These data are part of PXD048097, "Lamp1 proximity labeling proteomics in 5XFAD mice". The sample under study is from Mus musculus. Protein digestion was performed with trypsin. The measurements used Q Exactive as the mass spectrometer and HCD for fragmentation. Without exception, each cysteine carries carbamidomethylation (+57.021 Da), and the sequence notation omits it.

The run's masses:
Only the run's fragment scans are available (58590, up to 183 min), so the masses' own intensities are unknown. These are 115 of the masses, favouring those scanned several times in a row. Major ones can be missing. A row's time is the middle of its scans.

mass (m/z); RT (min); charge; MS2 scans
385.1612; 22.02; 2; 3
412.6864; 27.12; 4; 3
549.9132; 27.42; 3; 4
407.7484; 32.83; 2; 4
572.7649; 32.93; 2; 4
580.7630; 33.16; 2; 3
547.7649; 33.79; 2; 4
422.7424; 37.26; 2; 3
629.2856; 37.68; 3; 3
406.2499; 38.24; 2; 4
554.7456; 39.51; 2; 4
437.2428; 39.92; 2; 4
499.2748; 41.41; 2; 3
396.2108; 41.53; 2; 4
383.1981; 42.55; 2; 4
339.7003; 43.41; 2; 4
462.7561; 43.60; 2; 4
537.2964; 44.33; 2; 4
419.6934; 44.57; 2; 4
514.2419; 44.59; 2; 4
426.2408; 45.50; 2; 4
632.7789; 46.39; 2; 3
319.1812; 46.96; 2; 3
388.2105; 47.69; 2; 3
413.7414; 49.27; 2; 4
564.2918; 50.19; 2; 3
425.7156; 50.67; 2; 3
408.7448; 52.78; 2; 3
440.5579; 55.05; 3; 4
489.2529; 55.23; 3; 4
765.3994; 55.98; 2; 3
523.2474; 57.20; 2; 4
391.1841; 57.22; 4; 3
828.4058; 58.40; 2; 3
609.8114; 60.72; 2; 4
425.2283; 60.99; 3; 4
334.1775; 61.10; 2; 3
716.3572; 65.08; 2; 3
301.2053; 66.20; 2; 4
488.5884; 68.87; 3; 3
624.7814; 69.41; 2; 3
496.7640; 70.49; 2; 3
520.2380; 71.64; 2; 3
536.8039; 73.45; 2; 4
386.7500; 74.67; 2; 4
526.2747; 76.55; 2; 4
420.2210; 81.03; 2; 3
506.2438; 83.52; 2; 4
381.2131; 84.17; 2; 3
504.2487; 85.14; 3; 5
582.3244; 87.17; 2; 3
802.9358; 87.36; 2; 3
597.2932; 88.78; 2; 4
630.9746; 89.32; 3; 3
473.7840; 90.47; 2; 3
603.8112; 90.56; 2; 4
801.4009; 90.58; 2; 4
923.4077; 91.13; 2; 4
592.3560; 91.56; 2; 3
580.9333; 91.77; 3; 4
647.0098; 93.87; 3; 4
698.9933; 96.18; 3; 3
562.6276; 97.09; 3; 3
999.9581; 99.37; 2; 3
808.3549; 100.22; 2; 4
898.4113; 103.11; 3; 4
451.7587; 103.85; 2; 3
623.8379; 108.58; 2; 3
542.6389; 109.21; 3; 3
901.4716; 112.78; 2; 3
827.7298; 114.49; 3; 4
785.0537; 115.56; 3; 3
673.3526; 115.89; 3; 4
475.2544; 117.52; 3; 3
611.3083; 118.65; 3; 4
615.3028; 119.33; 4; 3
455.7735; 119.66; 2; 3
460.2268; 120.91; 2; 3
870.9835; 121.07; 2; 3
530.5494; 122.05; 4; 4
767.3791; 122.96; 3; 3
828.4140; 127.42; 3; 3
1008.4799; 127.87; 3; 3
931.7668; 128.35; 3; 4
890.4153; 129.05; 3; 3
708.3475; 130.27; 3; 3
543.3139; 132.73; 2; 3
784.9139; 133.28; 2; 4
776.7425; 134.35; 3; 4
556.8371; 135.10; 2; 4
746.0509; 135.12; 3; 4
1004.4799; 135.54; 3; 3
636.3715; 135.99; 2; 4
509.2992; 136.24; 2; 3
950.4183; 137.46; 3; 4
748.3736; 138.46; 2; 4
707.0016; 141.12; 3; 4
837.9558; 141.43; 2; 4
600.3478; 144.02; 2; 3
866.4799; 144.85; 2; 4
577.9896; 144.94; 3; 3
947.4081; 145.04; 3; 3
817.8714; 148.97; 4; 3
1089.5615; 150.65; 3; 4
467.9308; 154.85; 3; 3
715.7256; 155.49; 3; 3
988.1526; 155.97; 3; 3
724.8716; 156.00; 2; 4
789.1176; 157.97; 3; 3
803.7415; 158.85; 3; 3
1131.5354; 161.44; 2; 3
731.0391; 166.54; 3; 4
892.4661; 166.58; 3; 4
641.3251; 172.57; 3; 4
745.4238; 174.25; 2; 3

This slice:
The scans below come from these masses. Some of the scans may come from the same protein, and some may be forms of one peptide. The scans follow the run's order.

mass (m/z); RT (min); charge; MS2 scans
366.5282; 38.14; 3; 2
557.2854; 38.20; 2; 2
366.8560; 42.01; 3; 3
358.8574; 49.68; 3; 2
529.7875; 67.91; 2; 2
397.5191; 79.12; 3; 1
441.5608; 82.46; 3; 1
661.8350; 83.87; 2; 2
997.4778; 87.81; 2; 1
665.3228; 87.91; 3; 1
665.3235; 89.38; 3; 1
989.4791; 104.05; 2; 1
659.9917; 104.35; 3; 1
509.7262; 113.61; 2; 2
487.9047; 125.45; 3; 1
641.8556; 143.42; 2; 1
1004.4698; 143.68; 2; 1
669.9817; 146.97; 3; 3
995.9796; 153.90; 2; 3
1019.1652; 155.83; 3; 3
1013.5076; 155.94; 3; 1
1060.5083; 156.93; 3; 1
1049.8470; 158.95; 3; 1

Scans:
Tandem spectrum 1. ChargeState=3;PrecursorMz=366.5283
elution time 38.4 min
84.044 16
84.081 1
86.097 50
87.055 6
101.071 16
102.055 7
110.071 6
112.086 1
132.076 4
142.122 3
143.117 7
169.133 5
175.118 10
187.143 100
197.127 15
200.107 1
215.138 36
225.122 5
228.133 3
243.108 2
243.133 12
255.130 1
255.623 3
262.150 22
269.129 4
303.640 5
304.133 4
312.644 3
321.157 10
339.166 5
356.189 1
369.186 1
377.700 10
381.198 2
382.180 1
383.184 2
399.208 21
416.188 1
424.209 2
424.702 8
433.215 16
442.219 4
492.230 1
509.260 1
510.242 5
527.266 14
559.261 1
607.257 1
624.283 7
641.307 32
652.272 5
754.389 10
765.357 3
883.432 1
Peak annotations: 187.143: a2; 86.097: immonium L/I; 215.138: b2; 641.307: y5; 262.150: y2; 399.208: y3; 433.215: y7-H2O(2+); 84.044: immonium E-H2O; 101.071: immonium Q; 197.127: b2-H2O; 527.266: y4; 243.133: internal LE; 754.389: y6; 175.118: y1; 321.157: y5(2+); 377.700: y6(2+); 624.283: y5-NH3; 102.055: immonium E; 87.055: immonium N; 110.071: immonium H; 510.242: y4-NH3; 225.122: internal LE-H2O; 442.219: y7(2+); 255.623: y4-NH3(2+); 312.644: y5-NH3(2+); 228.133: internal LN; 243.108: internal NQ; 381.198: y3-H2O; 382.180: y3-NH3; 369.186: y6-NH3(2+); 883.432: y7; 200.107: y3(2+); 356.189: internal LNQ; 112.086: immonium R-NH3; 509.260: y4-H2O; 255.130: y4-H2O(2+)
Possible sequences:
1) TLELNQHSR (prob. 99%)

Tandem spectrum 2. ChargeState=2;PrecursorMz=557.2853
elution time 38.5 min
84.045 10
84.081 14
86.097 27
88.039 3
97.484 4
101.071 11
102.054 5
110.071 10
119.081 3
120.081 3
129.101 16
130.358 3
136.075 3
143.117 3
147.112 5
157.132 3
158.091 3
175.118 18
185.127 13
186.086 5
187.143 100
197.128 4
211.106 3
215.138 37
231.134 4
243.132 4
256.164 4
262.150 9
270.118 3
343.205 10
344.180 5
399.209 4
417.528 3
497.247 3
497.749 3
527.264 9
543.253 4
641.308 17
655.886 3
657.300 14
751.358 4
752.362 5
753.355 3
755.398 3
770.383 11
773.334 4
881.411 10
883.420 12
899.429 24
Peak annotations: -
Possible sequences: no peptide assigned

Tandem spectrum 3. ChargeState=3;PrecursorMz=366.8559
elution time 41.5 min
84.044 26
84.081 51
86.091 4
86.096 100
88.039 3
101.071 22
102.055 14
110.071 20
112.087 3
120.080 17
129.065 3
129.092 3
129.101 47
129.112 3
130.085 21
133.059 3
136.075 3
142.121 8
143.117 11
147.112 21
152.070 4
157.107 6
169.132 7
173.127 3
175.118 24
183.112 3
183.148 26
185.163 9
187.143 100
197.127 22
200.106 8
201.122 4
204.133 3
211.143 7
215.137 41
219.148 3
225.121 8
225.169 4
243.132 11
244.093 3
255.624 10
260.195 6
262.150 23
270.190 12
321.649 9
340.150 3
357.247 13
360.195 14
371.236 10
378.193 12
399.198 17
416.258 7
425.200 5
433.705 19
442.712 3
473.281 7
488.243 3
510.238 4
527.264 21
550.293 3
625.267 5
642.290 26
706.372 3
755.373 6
Compared with scan 1, this peptide measures about 0.98 Da heavier. The peaks in common include scan 1's b2, y1, y2, y3(2+) and y4. Shifted by that mass, divided by the ion's charge: that scan's y5 to 642.290, y5(2+) to 321.649, y6 to 755.373, y6(2+) to 378.193, y7(2+) to 442.712.
Peak annotations: 187.143: a2; 86.096: immonium L/I; 215.137: b2; 84.044: immonium E-H2O; 642.290: y5; 175.118: y1; 262.150: y2; 101.071: immonium Q; 197.127: b2-H2O; 527.264: y4; 110.071: immonium H; 433.705: y7-H2O(2+); 102.055: immonium E; 378.193: y6(2+); 243.132: internal LE; 255.624: y4-NH3(2+); 321.649: y5(2+); 200.106: y3(2+); 225.121: internal LE-H2O; 157.107: y1-H2O; 755.373: y6; 625.267: y5-NH3; 510.238: y4-NH3; 112.087: immonium R-NH3; 129.112: immonium R; 442.712: y7(2+); 244.093: internal N(deam)Q
Possible sequences:
1) TLELN(deam)QHSR (prob. 98%)

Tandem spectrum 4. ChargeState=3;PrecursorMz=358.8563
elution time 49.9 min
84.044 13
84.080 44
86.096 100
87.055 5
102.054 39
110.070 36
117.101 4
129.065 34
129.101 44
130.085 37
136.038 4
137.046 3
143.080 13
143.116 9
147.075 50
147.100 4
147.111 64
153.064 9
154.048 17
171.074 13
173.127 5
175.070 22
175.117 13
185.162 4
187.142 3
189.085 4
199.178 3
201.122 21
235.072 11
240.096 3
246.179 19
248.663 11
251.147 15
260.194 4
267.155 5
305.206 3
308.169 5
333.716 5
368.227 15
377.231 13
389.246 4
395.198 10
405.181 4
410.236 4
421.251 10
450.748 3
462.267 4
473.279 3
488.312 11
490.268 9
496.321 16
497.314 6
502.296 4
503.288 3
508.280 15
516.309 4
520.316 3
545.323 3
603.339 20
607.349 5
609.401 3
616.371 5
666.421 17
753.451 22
Peak annotations: 86.096: immonium L/I; 147.111: y1; 147.075: a2; 129.101: y1-H2O; 84.080: immonium K-NH3; 130.085: y1-NH3; 110.070: immonium H; 175.070: b2; 753.451: y7; 246.179: y2; 666.421: y6; 496.321: y4; 368.227: y7-H2O(2+); 251.147: internal LH; 377.231: y7(2+); 235.072: internal SM(ox); 248.663: y4(2+); 395.198: internal SGLH; 421.251: internal GLHL; 333.716: y6(2+); 308.169: internal GLH; 305.206: y5(2+); 609.401: y5; 450.748: y8(2+)
Possible sequences:
1) SSM(ox)SGLHLVK (prob. 90%)

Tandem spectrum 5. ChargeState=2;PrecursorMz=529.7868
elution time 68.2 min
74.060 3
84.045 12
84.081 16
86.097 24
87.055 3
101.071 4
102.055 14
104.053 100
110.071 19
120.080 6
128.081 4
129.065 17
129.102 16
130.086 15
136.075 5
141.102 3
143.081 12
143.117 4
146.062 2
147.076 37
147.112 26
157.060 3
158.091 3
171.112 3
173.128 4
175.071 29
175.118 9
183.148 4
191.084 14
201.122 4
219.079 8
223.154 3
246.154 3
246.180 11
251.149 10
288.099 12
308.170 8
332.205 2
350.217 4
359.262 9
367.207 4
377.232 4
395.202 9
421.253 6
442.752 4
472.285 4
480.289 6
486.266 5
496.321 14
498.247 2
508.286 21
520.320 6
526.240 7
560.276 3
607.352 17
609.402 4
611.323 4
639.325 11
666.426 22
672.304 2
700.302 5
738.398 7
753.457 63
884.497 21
Compared with scan 4, this peptide measures about 15.99 Da lighter. Shared peaks include scan 4's b2, y1, y2, y4, y5, y6, y7 and y7(2+). Moved by the same mass, divided by the ion's charge: that scan's y8(2+) to 442.752.
Peak annotations: 104.053: immonium M; 753.457: y7; 147.076: a2; 175.071: b2; 147.112: y1; 86.097: immonium L/I; 666.426: y6; 884.497: y8; 110.071: immonium H; 129.102: y1-H2O; 84.081: immonium K-NH3; 130.086: y1-NH3; 191.084: internal SM-CO; 496.321: y4; 288.099: b3-H2O; 246.180: y2; 251.149: internal LH; 395.202: internal SGLH; 359.262: y3; 308.170: internal GLH; 219.079: internal SM; 421.253: internal GLHL; 700.302: b7; 486.266: y9(2+); 442.752: y8(2+); 143.117: internal GL-CO; 350.217: internal HLV; 377.232: y7(2+); 609.402: y5; 157.060: b2-H2O; 171.112: internal GL; 223.154: internal LH-CO; 672.304: a7
Possible sequences:
1) SSMSGLHLVK (prob. 99%)

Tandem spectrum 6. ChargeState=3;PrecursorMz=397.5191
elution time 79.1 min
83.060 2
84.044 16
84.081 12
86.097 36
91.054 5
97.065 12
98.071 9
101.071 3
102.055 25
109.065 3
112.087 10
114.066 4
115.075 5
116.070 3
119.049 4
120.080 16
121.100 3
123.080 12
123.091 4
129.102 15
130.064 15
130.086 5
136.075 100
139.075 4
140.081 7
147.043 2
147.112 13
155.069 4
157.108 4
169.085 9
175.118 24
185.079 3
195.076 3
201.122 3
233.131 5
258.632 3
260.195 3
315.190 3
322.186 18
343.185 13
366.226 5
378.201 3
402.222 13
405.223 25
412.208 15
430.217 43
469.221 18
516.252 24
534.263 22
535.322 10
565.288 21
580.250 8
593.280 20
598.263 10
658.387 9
Peak annotations: 136.075: immonium Y; 430.217: b3; 405.223: y3-CH4SO; 102.055: immonium E; 175.118: y1; 534.263: y4-CH4SO; 565.288: a4; 593.280: b4; 322.186: y2; 469.221: y3; 84.044: immonium E-H2O; 120.080: immonium F; 412.208: b3-H2O; 402.222: a3; 343.185: b2; 112.087: immonium R-NH3; 598.263: y4; 580.250: y4-H2O; 157.108: y1-H2O; 315.190: a2
Possible sequences:
1) RWSYEM(ox)FR (prob. 99%)

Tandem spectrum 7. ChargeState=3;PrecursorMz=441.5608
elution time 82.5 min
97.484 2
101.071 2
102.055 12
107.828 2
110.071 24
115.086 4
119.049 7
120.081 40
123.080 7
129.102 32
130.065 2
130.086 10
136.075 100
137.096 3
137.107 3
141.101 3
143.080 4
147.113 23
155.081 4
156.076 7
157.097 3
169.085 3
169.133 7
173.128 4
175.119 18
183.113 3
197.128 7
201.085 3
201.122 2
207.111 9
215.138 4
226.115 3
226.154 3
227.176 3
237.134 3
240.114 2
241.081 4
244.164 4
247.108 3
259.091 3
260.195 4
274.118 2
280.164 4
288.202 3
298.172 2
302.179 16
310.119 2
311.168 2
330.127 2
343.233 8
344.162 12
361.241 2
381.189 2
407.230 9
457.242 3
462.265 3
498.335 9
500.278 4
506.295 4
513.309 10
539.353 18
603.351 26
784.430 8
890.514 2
Peak annotations: 136.075: immonium Y; 129.102: y1-H2O; 603.351: y5; 147.113: y1; 539.353: y5-CH4SO; 302.179: y5(2+); 344.162: internal PVM(ox); 102.055: immonium E; 130.086: y1-NH3; 407.230: y3; 343.233: y3-CH4SO; 143.080: b2; 506.295: y4; 115.086: a2; 260.195: y2; 457.242: internal PVM(ox)I; 330.127: internal AEE
Possible sequences:
1) AAEEVGYPVM(ox)IK (prob. 99%)

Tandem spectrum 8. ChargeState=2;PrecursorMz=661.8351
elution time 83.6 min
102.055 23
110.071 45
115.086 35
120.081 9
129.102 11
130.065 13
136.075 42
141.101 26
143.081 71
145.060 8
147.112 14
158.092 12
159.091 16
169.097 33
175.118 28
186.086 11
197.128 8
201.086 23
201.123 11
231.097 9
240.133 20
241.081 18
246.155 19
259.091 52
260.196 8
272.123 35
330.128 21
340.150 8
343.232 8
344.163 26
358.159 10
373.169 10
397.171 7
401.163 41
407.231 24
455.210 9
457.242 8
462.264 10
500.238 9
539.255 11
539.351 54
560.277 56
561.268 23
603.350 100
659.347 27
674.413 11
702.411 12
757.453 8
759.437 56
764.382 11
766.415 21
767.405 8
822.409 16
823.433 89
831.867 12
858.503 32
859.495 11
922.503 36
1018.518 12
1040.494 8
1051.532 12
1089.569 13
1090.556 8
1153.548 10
Same neutral mass as scan 7, at another charge. The peaks in common include scan 7's b2, y1, y2, y3 and y5.
Peak annotations: 603.350: y5; 823.433: y7; 143.081: b2; 759.437: y7-CH4SO; 539.351: y5-CH4SO; 136.075: immonium Y; 401.163: b4; 922.503: y8; 272.123: b3; 115.086: a2; 858.503: y8-CH4SO; 344.163: internal PVM(ox); 407.231: y3; 102.055: immonium E; 766.415: y6; 330.128: internal AEE; 147.112: y1; 702.411: y6-CH4SO; 129.102: y1-H2O; 373.169: a4; 358.159: internal EEV; 500.238: b5; 343.232: y3-CH4SO; 260.196: y2; 457.242: internal PVM(ox)I; 340.150: internal EEV-H2O
Possible sequences:
1) AAEEVGYPVM(ox)IK (prob. 99%)

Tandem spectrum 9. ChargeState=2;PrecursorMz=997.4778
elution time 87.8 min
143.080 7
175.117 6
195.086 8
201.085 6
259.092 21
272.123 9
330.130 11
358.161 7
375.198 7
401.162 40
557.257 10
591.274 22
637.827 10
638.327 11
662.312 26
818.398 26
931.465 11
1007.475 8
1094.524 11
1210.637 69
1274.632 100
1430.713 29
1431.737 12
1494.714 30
Compared with scan 7, the neutral mass is about 671.28 Da heavier. Shared peaks include that scan's b2. Shifted by that mass, divided by the ion's charge: that scan's y1 to 818.398 (y9 here), y5 to 1274.632 (y13 here), y5(2+) to 637.827 (y13(2+) here).
Peak annotations: 1274.632: y13; 1210.637: y13-CH4SO; 401.162: b4; 1494.714: y15; 662.312: y8; 818.398: y9; 591.274: y7; 259.092: internal EE; 330.130: internal AEE; 638.327: y13(2+) M+1; 557.257: b6; 637.827: y13(2+); 272.123: b3; 358.161: internal EEV; 143.080: b2; 375.198: y5; 201.085: internal AE
Possible sequences:
1) AAEEVGYPVM(ox)IK(fo)ASEGGGGK (prob. 90%)

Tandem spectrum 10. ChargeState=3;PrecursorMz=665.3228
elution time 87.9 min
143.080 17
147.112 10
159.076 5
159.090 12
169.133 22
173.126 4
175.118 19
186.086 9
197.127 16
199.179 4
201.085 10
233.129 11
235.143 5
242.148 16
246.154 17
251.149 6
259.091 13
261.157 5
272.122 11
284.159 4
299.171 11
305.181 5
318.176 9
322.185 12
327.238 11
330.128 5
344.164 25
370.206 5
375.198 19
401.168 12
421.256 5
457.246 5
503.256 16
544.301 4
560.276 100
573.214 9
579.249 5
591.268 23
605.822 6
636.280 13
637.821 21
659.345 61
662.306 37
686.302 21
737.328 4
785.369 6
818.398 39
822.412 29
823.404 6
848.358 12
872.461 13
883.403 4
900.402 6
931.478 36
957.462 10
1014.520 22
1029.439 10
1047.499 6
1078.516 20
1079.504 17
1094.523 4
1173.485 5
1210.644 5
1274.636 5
Same neutral mass as scan 9, in a different charge state and at about the same time. Recurring here: scan 9's b3, b4, y5, y7, y8, y9, y13 and y13(2+).
Peak annotations: 818.398: y9; 662.306: y8; 931.478: y10; 344.164: internal PVM(ox); 591.268: y7; 1014.520: y11-CH4SO; 637.821: y13(2+); 1078.516: y11; 375.198: y5; 143.080: b2; 401.168: b4; 272.122: b3; 147.112: y1; 318.176: y4; 605.822: y13-CH4SO(2+); 261.157: y3; 330.128: internal AEE; 1274.636: y13; 1210.644: y13-CH4SO; 457.246: internal PVM(ox)I
Possible sequences:
1) AAEEVGYPVM(ox)IK(fo)ASEGGGGK (prob. 90%)

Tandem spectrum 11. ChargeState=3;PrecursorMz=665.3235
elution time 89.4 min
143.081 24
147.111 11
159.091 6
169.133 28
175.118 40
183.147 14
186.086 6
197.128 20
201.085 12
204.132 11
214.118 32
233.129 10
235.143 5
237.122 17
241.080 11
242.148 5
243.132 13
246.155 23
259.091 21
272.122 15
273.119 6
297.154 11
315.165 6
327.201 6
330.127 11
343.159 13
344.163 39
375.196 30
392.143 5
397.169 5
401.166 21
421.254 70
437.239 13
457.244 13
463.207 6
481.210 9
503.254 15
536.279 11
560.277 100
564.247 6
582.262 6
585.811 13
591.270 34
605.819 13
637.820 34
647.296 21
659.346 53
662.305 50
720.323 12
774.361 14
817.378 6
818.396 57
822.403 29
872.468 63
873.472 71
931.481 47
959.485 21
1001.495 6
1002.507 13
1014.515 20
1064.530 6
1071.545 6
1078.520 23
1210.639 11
The same precursor as scan 10. Shared peaks include scan 10's y1, y5, y7, y8, y9, y10, y11 and y13(2+).
Peak annotations: 818.396: y9; 662.305: y8; 931.481: y10; 344.163: internal PVM(ox); 637.820: y13(2+); 591.270: y7; 375.196: y5; 143.081: b2; 1078.520: y11; 401.166: b4; 1014.515: y11-CH4SO; 272.122: b3; 605.819: y13-CH4SO(2+); 457.244: y10-H2O(2+); 720.323: b7; 297.154: internal K(fo)AS-H2O; 147.111: y1; 204.132: y2; 1210.639: y13-CH4SO; 330.127: internal AEE; 315.165: internal K(fo)AS; 817.378: b8
Possible sequences:
1) AAEEVGYPVM(ox)IK(fo)ASEGGGGK (prob. 90%)

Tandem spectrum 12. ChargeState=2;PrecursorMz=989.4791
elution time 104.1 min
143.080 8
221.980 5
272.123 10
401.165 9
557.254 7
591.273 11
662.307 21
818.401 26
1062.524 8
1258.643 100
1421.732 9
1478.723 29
Relative to scan 9, the neutral mass is about 16.00 Da lighter. Recurring here: that scan's b2, b3, b4, b6, y7, y8 and y9. Shifted by that mass: scan 9's y13 to 1258.643, y15 to 1478.723.
Peak annotations: 1258.643: y13; 1478.723: y15; 818.401: y9; 662.307: y8; 591.273: y7; 272.123: b3; 401.165: b4; 1062.524: y11; 143.080: b2; 557.254: b6
Possible sequences:
1) AAEEVGYPVMIK(fo)ASEGGGGK (prob. 90%)

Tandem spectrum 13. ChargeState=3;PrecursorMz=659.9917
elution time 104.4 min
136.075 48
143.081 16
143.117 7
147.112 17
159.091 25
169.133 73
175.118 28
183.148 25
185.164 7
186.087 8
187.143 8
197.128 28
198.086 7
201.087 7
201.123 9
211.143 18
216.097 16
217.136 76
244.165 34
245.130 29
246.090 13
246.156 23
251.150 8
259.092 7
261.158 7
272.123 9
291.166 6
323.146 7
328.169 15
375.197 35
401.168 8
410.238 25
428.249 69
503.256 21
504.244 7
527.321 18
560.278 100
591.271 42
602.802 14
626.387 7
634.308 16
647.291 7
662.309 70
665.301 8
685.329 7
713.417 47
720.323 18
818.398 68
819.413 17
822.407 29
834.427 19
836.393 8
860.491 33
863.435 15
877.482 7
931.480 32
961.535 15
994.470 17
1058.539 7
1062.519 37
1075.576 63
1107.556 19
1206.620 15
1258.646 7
The same neutral mass as scan 12, in a different charge state and at about the same time. Recurring here: that scan's b2, b3, b4, y7, y8, y9, y11 and y13.
Peak annotations: 662.309: y8; 428.249: internal IK(fo)AS; 818.398: y9; 136.075: immonium Y; 591.271: y7; 1062.519: y11; 375.197: y5; 931.480: y10; 720.323: b7; 147.112: y1; 143.081: b2; 328.169: internal PVM; 272.123: b3; 401.168: b4; 504.244: y6; 261.158: y3; 1258.646: y13; 323.146: y8-NH3(2+)
Possible sequences:
1) AAEEVGYPVMIK(fo)ASEGGGGK (prob. 90%)

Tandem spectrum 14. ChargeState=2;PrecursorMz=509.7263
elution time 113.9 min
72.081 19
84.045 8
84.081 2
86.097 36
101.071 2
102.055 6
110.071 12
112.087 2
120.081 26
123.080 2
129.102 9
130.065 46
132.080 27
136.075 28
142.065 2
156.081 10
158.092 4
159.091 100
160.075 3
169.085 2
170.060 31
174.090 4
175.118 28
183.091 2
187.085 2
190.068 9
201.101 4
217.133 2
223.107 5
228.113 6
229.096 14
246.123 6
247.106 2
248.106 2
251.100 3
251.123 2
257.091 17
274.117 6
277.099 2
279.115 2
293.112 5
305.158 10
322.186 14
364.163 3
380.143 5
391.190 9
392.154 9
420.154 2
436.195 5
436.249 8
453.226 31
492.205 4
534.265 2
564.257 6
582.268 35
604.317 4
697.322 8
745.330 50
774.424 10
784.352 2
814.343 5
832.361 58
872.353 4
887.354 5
Peak annotations: 159.091: immonium W; 832.361: y6; 745.330: y5; 582.268: y4; 453.226: y3; 136.075: immonium Y; 175.118: y1; 120.081: immonium F; 322.186: y2; 305.158: y2-NH3; 84.045: immonium E-H2O; 102.055: immonium E; 246.123: a2; 564.257: y4-H2O; 274.117: b2; 380.143: internal SYE; 223.107: internal SY-CO; 293.112: internal YE; 436.195: y3-NH3; 158.092: y1-NH3; 251.100: internal SY; 364.163: y5-H2O(2+); 279.115: internal MF; 112.087: immonium R-NH3
Possible sequences:
1) WSYEMFR (prob. 99%)

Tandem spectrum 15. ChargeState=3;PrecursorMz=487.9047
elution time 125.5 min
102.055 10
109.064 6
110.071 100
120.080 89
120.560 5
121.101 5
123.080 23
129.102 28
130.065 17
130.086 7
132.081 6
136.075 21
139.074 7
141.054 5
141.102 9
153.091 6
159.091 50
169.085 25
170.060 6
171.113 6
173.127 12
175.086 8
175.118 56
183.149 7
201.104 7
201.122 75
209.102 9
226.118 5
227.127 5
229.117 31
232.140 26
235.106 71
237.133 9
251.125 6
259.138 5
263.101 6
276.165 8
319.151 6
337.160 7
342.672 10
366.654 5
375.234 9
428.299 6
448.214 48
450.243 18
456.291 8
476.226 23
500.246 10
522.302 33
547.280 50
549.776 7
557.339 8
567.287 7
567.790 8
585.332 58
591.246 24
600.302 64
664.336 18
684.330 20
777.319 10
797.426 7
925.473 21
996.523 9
Peak annotations: 120.080: immonium F; 235.106: a2; 600.302: y11(2+); 175.118: y1; 522.302: y4; 500.246: y9(2+); 375.234: y3; 276.165: y2; 549.776: y10(2+); 263.101: b2; 259.138: y2-NH3
Possible sequences:
1) DFTVASPAEFVTR, carrying a sodium ion in place of a proton (+21.982 Da) at an undetermined site (prob. 90%)

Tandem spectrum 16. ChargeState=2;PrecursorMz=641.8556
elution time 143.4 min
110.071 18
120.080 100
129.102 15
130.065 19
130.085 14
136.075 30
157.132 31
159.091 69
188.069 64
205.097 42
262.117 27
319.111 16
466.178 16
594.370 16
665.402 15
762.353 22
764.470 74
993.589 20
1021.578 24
Peak annotations: 764.470: b7; 159.091: immonium W; 205.097: y1; 262.117: y2; 1021.578: b9; 993.589: a9; 594.370: b5; 665.402: b6
Possible sequences:
1) RIPVQAVWAGW (prob. 99%)

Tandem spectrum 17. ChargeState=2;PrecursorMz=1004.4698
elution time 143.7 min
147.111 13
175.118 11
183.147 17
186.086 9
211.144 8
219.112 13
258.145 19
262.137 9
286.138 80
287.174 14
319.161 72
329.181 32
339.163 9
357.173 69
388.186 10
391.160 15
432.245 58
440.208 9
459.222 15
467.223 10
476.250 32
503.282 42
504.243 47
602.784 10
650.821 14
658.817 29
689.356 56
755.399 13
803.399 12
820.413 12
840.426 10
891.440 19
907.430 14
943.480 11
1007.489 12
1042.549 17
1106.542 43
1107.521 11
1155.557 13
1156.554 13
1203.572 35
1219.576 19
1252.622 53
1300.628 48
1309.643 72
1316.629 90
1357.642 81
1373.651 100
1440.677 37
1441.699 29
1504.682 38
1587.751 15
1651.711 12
Peak annotations: 1373.651: y13; 1316.629: y12; 286.138: b3; 1309.643: y13-CH4SO; 319.161: y3; 357.173: b4; 432.245: y4; 689.356: y6; 1252.622: y12-CH4SO; 504.243: b5; 503.282: y5; 1504.682: y14; 476.250: a5; 329.181: a4; 658.817: y12(2+); 1219.576: y11; 258.145: a3; 1587.751: y15-CH4SO; 907.430: y8; 219.112: internal AF; 147.111: y1; 339.163: b4-H2O; 262.137: y2
Possible sequences:
1) N(deam)GIAFMGPPSQAM(ox)WALGDK (prob. 85%)
2) N(deam)GIAFM(ox)GPPSQAMWALGDK (prob. 10%)

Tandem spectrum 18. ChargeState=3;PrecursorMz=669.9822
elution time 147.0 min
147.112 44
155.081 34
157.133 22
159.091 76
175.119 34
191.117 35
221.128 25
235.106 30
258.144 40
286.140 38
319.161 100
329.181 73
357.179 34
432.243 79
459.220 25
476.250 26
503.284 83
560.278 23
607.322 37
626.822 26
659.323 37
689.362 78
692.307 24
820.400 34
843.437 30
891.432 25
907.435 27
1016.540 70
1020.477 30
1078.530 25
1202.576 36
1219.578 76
The same neutral mass as scan 17, in a different charge state, but 3 min later. Recurring here: that scan's b4, y1, y3, y4, y5, y6, y8 and y11.
Peak annotations: 319.161: y3; 503.284: y5; 432.243: y4; 689.362: y6; 1219.578: y11; 159.091: immonium W; 329.181: a4; 147.112: y1; 258.144: a3; 286.140: b3; 155.081: internal GP; 357.179: b4; 843.437: y8-CH4SO; 907.435: y8; 692.307: b7
Possible sequences:
1) N(deam)GIAFMGPPSQAM(ox)WALGDK (prob. 70%)
2) N(deam)GIAFMGPP(ox)SQAMWALGDK (prob. 15%)
3) N(deam)GIAFM(ox)GPPSQAMWALGDK (prob. 5%)

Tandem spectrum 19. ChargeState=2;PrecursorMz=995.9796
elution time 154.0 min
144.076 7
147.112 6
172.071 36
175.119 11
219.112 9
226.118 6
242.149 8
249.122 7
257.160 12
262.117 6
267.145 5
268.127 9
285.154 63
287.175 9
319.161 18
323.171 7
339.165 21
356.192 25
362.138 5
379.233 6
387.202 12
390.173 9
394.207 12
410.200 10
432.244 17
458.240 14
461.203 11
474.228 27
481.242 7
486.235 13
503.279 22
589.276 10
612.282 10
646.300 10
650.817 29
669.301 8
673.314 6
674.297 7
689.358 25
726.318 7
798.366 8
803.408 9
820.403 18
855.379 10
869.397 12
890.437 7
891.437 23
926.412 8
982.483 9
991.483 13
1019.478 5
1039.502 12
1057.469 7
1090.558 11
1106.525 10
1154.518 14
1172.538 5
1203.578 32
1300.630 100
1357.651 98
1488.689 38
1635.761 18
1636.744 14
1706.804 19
Compared with scan 17, the neutral mass is about 16.98 Da lighter. Recurring here: scan 17's y1, y3, y4, y5 and y6.
Peak annotations: 1300.630: y12; 1357.651: y13; 285.154: b3; 172.071: b2; 1203.578: y11; 650.817: y12(2+); 356.192: b4; 689.358: y6; 891.437: y8; 503.279: y5; 339.165: b4-NH3; 1706.804: y16; 820.403: y7; 1635.761: y15; 319.161: y3; 432.244: y4; 1154.518: b12-NH3; 486.235: b5-NH3; 257.160: a3; 1106.525: y10; 612.282: internal PPSQAM; 410.200: internal PPSQ; 219.112: internal AF; 268.127: b3-NH3; 242.149: internal GIA; 144.076: a2; 674.297: b7-NH3; 481.242: internal PPSQA; 147.112: y1; 673.314: b7-H2O; 267.145: b3-H2O
Possible sequences:
1) NGIAFMGPPSQAMWALGDK (prob. 99%)

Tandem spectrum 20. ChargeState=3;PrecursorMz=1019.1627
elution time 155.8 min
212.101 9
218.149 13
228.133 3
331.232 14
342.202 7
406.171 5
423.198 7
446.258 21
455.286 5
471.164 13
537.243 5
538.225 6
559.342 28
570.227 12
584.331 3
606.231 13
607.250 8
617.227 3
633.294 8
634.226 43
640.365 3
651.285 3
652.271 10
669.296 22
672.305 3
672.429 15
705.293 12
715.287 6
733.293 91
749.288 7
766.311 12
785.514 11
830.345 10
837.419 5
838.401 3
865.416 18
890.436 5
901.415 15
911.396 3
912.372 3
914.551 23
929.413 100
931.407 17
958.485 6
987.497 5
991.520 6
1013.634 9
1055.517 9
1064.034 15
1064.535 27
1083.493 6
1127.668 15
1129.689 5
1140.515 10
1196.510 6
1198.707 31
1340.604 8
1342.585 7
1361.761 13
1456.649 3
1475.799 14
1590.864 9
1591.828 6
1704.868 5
Peak annotations: 929.413: b8; 733.293: b6; 634.226: b5; 1198.707: y11; 559.342: y5; 1064.535: y20(2+) M+1; 914.551: y8; 669.296: b6-CH4SO; 446.258: y4; 865.416: b8-CH4SO; 672.429: y6; 1127.668: y10; 901.415: a8; 1064.034: y20(2+); 331.232: y3; 1475.799: y13; 218.149: y2; 1361.761: y12; 471.164: b4; 606.231: a5; 570.227: b5-CH4SO; 785.514: y7; 830.345: b7; 1140.515: b11; 212.101: internal PN; 1055.517: y20-NH3(2+); 342.202: internal VEL; 423.198: internal PGGPN; 958.485: y17(2+); 1083.493: b10; 715.287: b6-H2O; 537.243: internal PGGPNN; 1704.868: y15; 455.286: internal VELI; 911.396: b8-H2O
Possible sequences:
1) M(ox)ADHYVPVPGGPNNN(deam)NYANVELILDIAK (prob. 50%)
2) M(ox)ADHYVPVPGGPNN(deam)NNYANVELILDIAK (prob. 25%)
3) M(ox)ADHYVPVPGGPNNNN(deam)YANVELILDIAK (prob. 10%)
4) M(ox)ADHYVPVPGGPN(deam)NNNYANVELILDIAK (prob. 10%)

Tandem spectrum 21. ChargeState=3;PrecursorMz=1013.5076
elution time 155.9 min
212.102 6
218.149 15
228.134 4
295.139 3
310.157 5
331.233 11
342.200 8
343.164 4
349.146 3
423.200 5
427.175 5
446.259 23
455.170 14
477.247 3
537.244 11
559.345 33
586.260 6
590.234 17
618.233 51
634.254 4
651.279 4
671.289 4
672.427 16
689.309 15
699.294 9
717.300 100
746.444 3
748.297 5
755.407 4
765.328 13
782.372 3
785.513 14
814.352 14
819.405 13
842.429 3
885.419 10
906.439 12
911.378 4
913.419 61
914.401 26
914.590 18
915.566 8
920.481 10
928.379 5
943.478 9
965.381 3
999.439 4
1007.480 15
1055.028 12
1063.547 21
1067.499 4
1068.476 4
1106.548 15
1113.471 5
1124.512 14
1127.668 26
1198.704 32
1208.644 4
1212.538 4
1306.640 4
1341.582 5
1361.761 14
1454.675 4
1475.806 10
Peak annotations: 717.300: b6; 913.419: b8; 618.233: b5; 559.345: y5; 1198.704: y11; 1127.668: y10; 446.259: y4; 1063.547: y20(2+); 590.234: a5; 672.427: y6; 218.149: y2; 689.309: a6; 785.513: y7; 1361.761: y12; 814.352: b7; 455.170: b4; 1124.512: b11; 1055.028: y20-NH3(2+); 331.233: y3; 537.244: internal PGGPNN; 1475.806: y13; 699.294: b6-H2O; 342.200: internal VEL; 212.102: internal PN; 423.200: internal PGGPN; 427.175: a4; 1067.499: b10
Possible sequences:
1) MADHYVPVPGGPNNNNYANVELILDIAK (prob. 99%)

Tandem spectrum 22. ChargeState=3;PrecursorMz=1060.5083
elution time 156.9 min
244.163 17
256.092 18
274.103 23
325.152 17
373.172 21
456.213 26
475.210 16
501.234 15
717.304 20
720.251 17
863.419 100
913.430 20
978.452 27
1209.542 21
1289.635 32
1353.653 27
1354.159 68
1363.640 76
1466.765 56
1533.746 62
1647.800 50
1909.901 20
Peak annotations: 863.419: y7; 1363.640: y12; 1354.159: y26(2+) M+1; 1533.746: y14; 978.452: y8; 1353.653: y26(2+); 456.213: b5-H2O; 274.103: b3; 373.172: internal SDLG; 256.092: b3-H2O; 475.210: y3
Possible sequences:
1) EGSLSPASVSSDTLSDLGISGLQDGLAFHM(diox)R (prob. 35%)
2) anything else (prob. 65%)

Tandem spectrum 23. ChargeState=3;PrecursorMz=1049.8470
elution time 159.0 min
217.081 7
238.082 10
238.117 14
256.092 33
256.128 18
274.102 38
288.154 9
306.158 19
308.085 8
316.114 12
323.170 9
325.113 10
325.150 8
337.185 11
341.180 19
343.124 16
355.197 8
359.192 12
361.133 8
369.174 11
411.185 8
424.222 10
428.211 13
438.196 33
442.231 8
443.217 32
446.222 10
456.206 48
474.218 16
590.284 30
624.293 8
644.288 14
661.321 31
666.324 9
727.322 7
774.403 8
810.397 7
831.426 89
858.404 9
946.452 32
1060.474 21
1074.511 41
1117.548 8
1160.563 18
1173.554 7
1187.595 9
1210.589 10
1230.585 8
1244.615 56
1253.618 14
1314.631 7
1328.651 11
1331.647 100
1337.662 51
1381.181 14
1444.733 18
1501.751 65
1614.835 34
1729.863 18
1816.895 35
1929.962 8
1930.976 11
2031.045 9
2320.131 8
Peak annotations: 831.426: y7; 1501.751: y14; 1244.615: y11; 1337.662: y26(2+); 456.206: b5-H2O; 1074.511: y9; 274.102: b3; 1614.835: y15; 256.092: b3-H2O; 946.452: y8; 443.217: y3; 661.321: y5; 590.284: y4; 306.158: y2; 1160.563: y22(2+); 1444.733: y13; 1729.863: y16; 256.128: internal SPA; 474.218: b5; 238.117: internal SPA-H2O; 1253.618: y24(2+); 1381.181: y27(2+); 369.174: b4-H2O; 1328.651: y26-H2O(2+); 1930.976: y18 M+1; 446.222: a5; 666.324: y12(2+); 1187.595: y10; 288.154: internal SLS; 2320.131: y22; 355.197: internal PASV; 624.293: b7-H2O; 442.231: internal PASVS; 1929.962: y18; 774.403: y6; 810.397: b9-H2O; 217.081: internal DT; 1314.631: y12-NH3
Possible sequences:
1) EGSLSPASVSSDTLSDLGISGLQDGLAFHMR (prob. 99%)

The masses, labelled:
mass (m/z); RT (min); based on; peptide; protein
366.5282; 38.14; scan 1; TLELNQHSR; Acaca
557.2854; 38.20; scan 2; unknown; -
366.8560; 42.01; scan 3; TLELN(deam)QHSR; Acaca
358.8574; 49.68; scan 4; SSM(ox)SGLHLVK; Acaca
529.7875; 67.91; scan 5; SSMSGLHLVK; Acaca
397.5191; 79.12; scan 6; RWSYEM(ox)FR; Acaca
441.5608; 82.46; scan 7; AAEEVGYPVM(ox)IK; Acaca
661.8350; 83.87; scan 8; AAEEVGYPVM(ox)IK; Acaca
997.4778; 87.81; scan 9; AAEEVGYPVM(ox)IK(fo)ASEGGGGK; Acaca
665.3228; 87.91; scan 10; AAEEVGYPVM(ox)IK(fo)ASEGGGGK; Acaca
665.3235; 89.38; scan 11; AAEEVGYPVM(ox)IK(fo)ASEGGGGK; Acaca
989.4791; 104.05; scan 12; AAEEVGYPVMIK(fo)ASEGGGGK; Acaca
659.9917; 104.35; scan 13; AAEEVGYPVMIK(fo)ASEGGGGK; Acaca
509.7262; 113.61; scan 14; WSYEMFR; Acaca
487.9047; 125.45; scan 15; DFTVASPAEFVTR and a sodium ion in place of a proton (+21.982 Da), position not fixed by the fragments; Acaca (or a close relative)
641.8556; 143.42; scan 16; RIPVQAVWAGW; Acaca (or a close relative)
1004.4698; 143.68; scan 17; N(deam)GIAFMGPPSQAM(ox)WALGDK (site uncertain); Acaca
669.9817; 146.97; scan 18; N(deam)GIAFMGPPSQAM(ox)WALGDK (site uncertain); Acaca
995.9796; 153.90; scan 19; NGIAFMGPPSQAMWALGDK; Acaca
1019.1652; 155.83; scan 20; M(ox)ADHYVPVPGGPNNN(deam)NYANVELILDIAK (site uncertain); Acaca
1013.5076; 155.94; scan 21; MADHYVPVPGGPNNNNYANVELILDIAK; Acaca
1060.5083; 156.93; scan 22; EGSLSPASVSSDTLSDLGISGLQDGLAFHM(diox)R (only a guess); Acaca, if the peptide is right
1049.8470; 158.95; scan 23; EGSLSPASVSSDTLSDLGISGLQDGLAFHMR; Acaca

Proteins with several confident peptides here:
- Scans 1, 3, 4, 5, 6, 7, 8, 9, 10, 11, 12, 13, 14, 15, 16, 17, 18, 19, 20, 21 and 23: 11 peptides of Acetyl-CoA carboxylase 1 (Acaca, Q5SWU9). These scans cover residues 10-18, 45-85, 98-110, 138-145, 170-208, 224-242 and 299-318 of its 2345 residues. 2 of the peptides could also come from a close relative. Scan 22 may belong here too.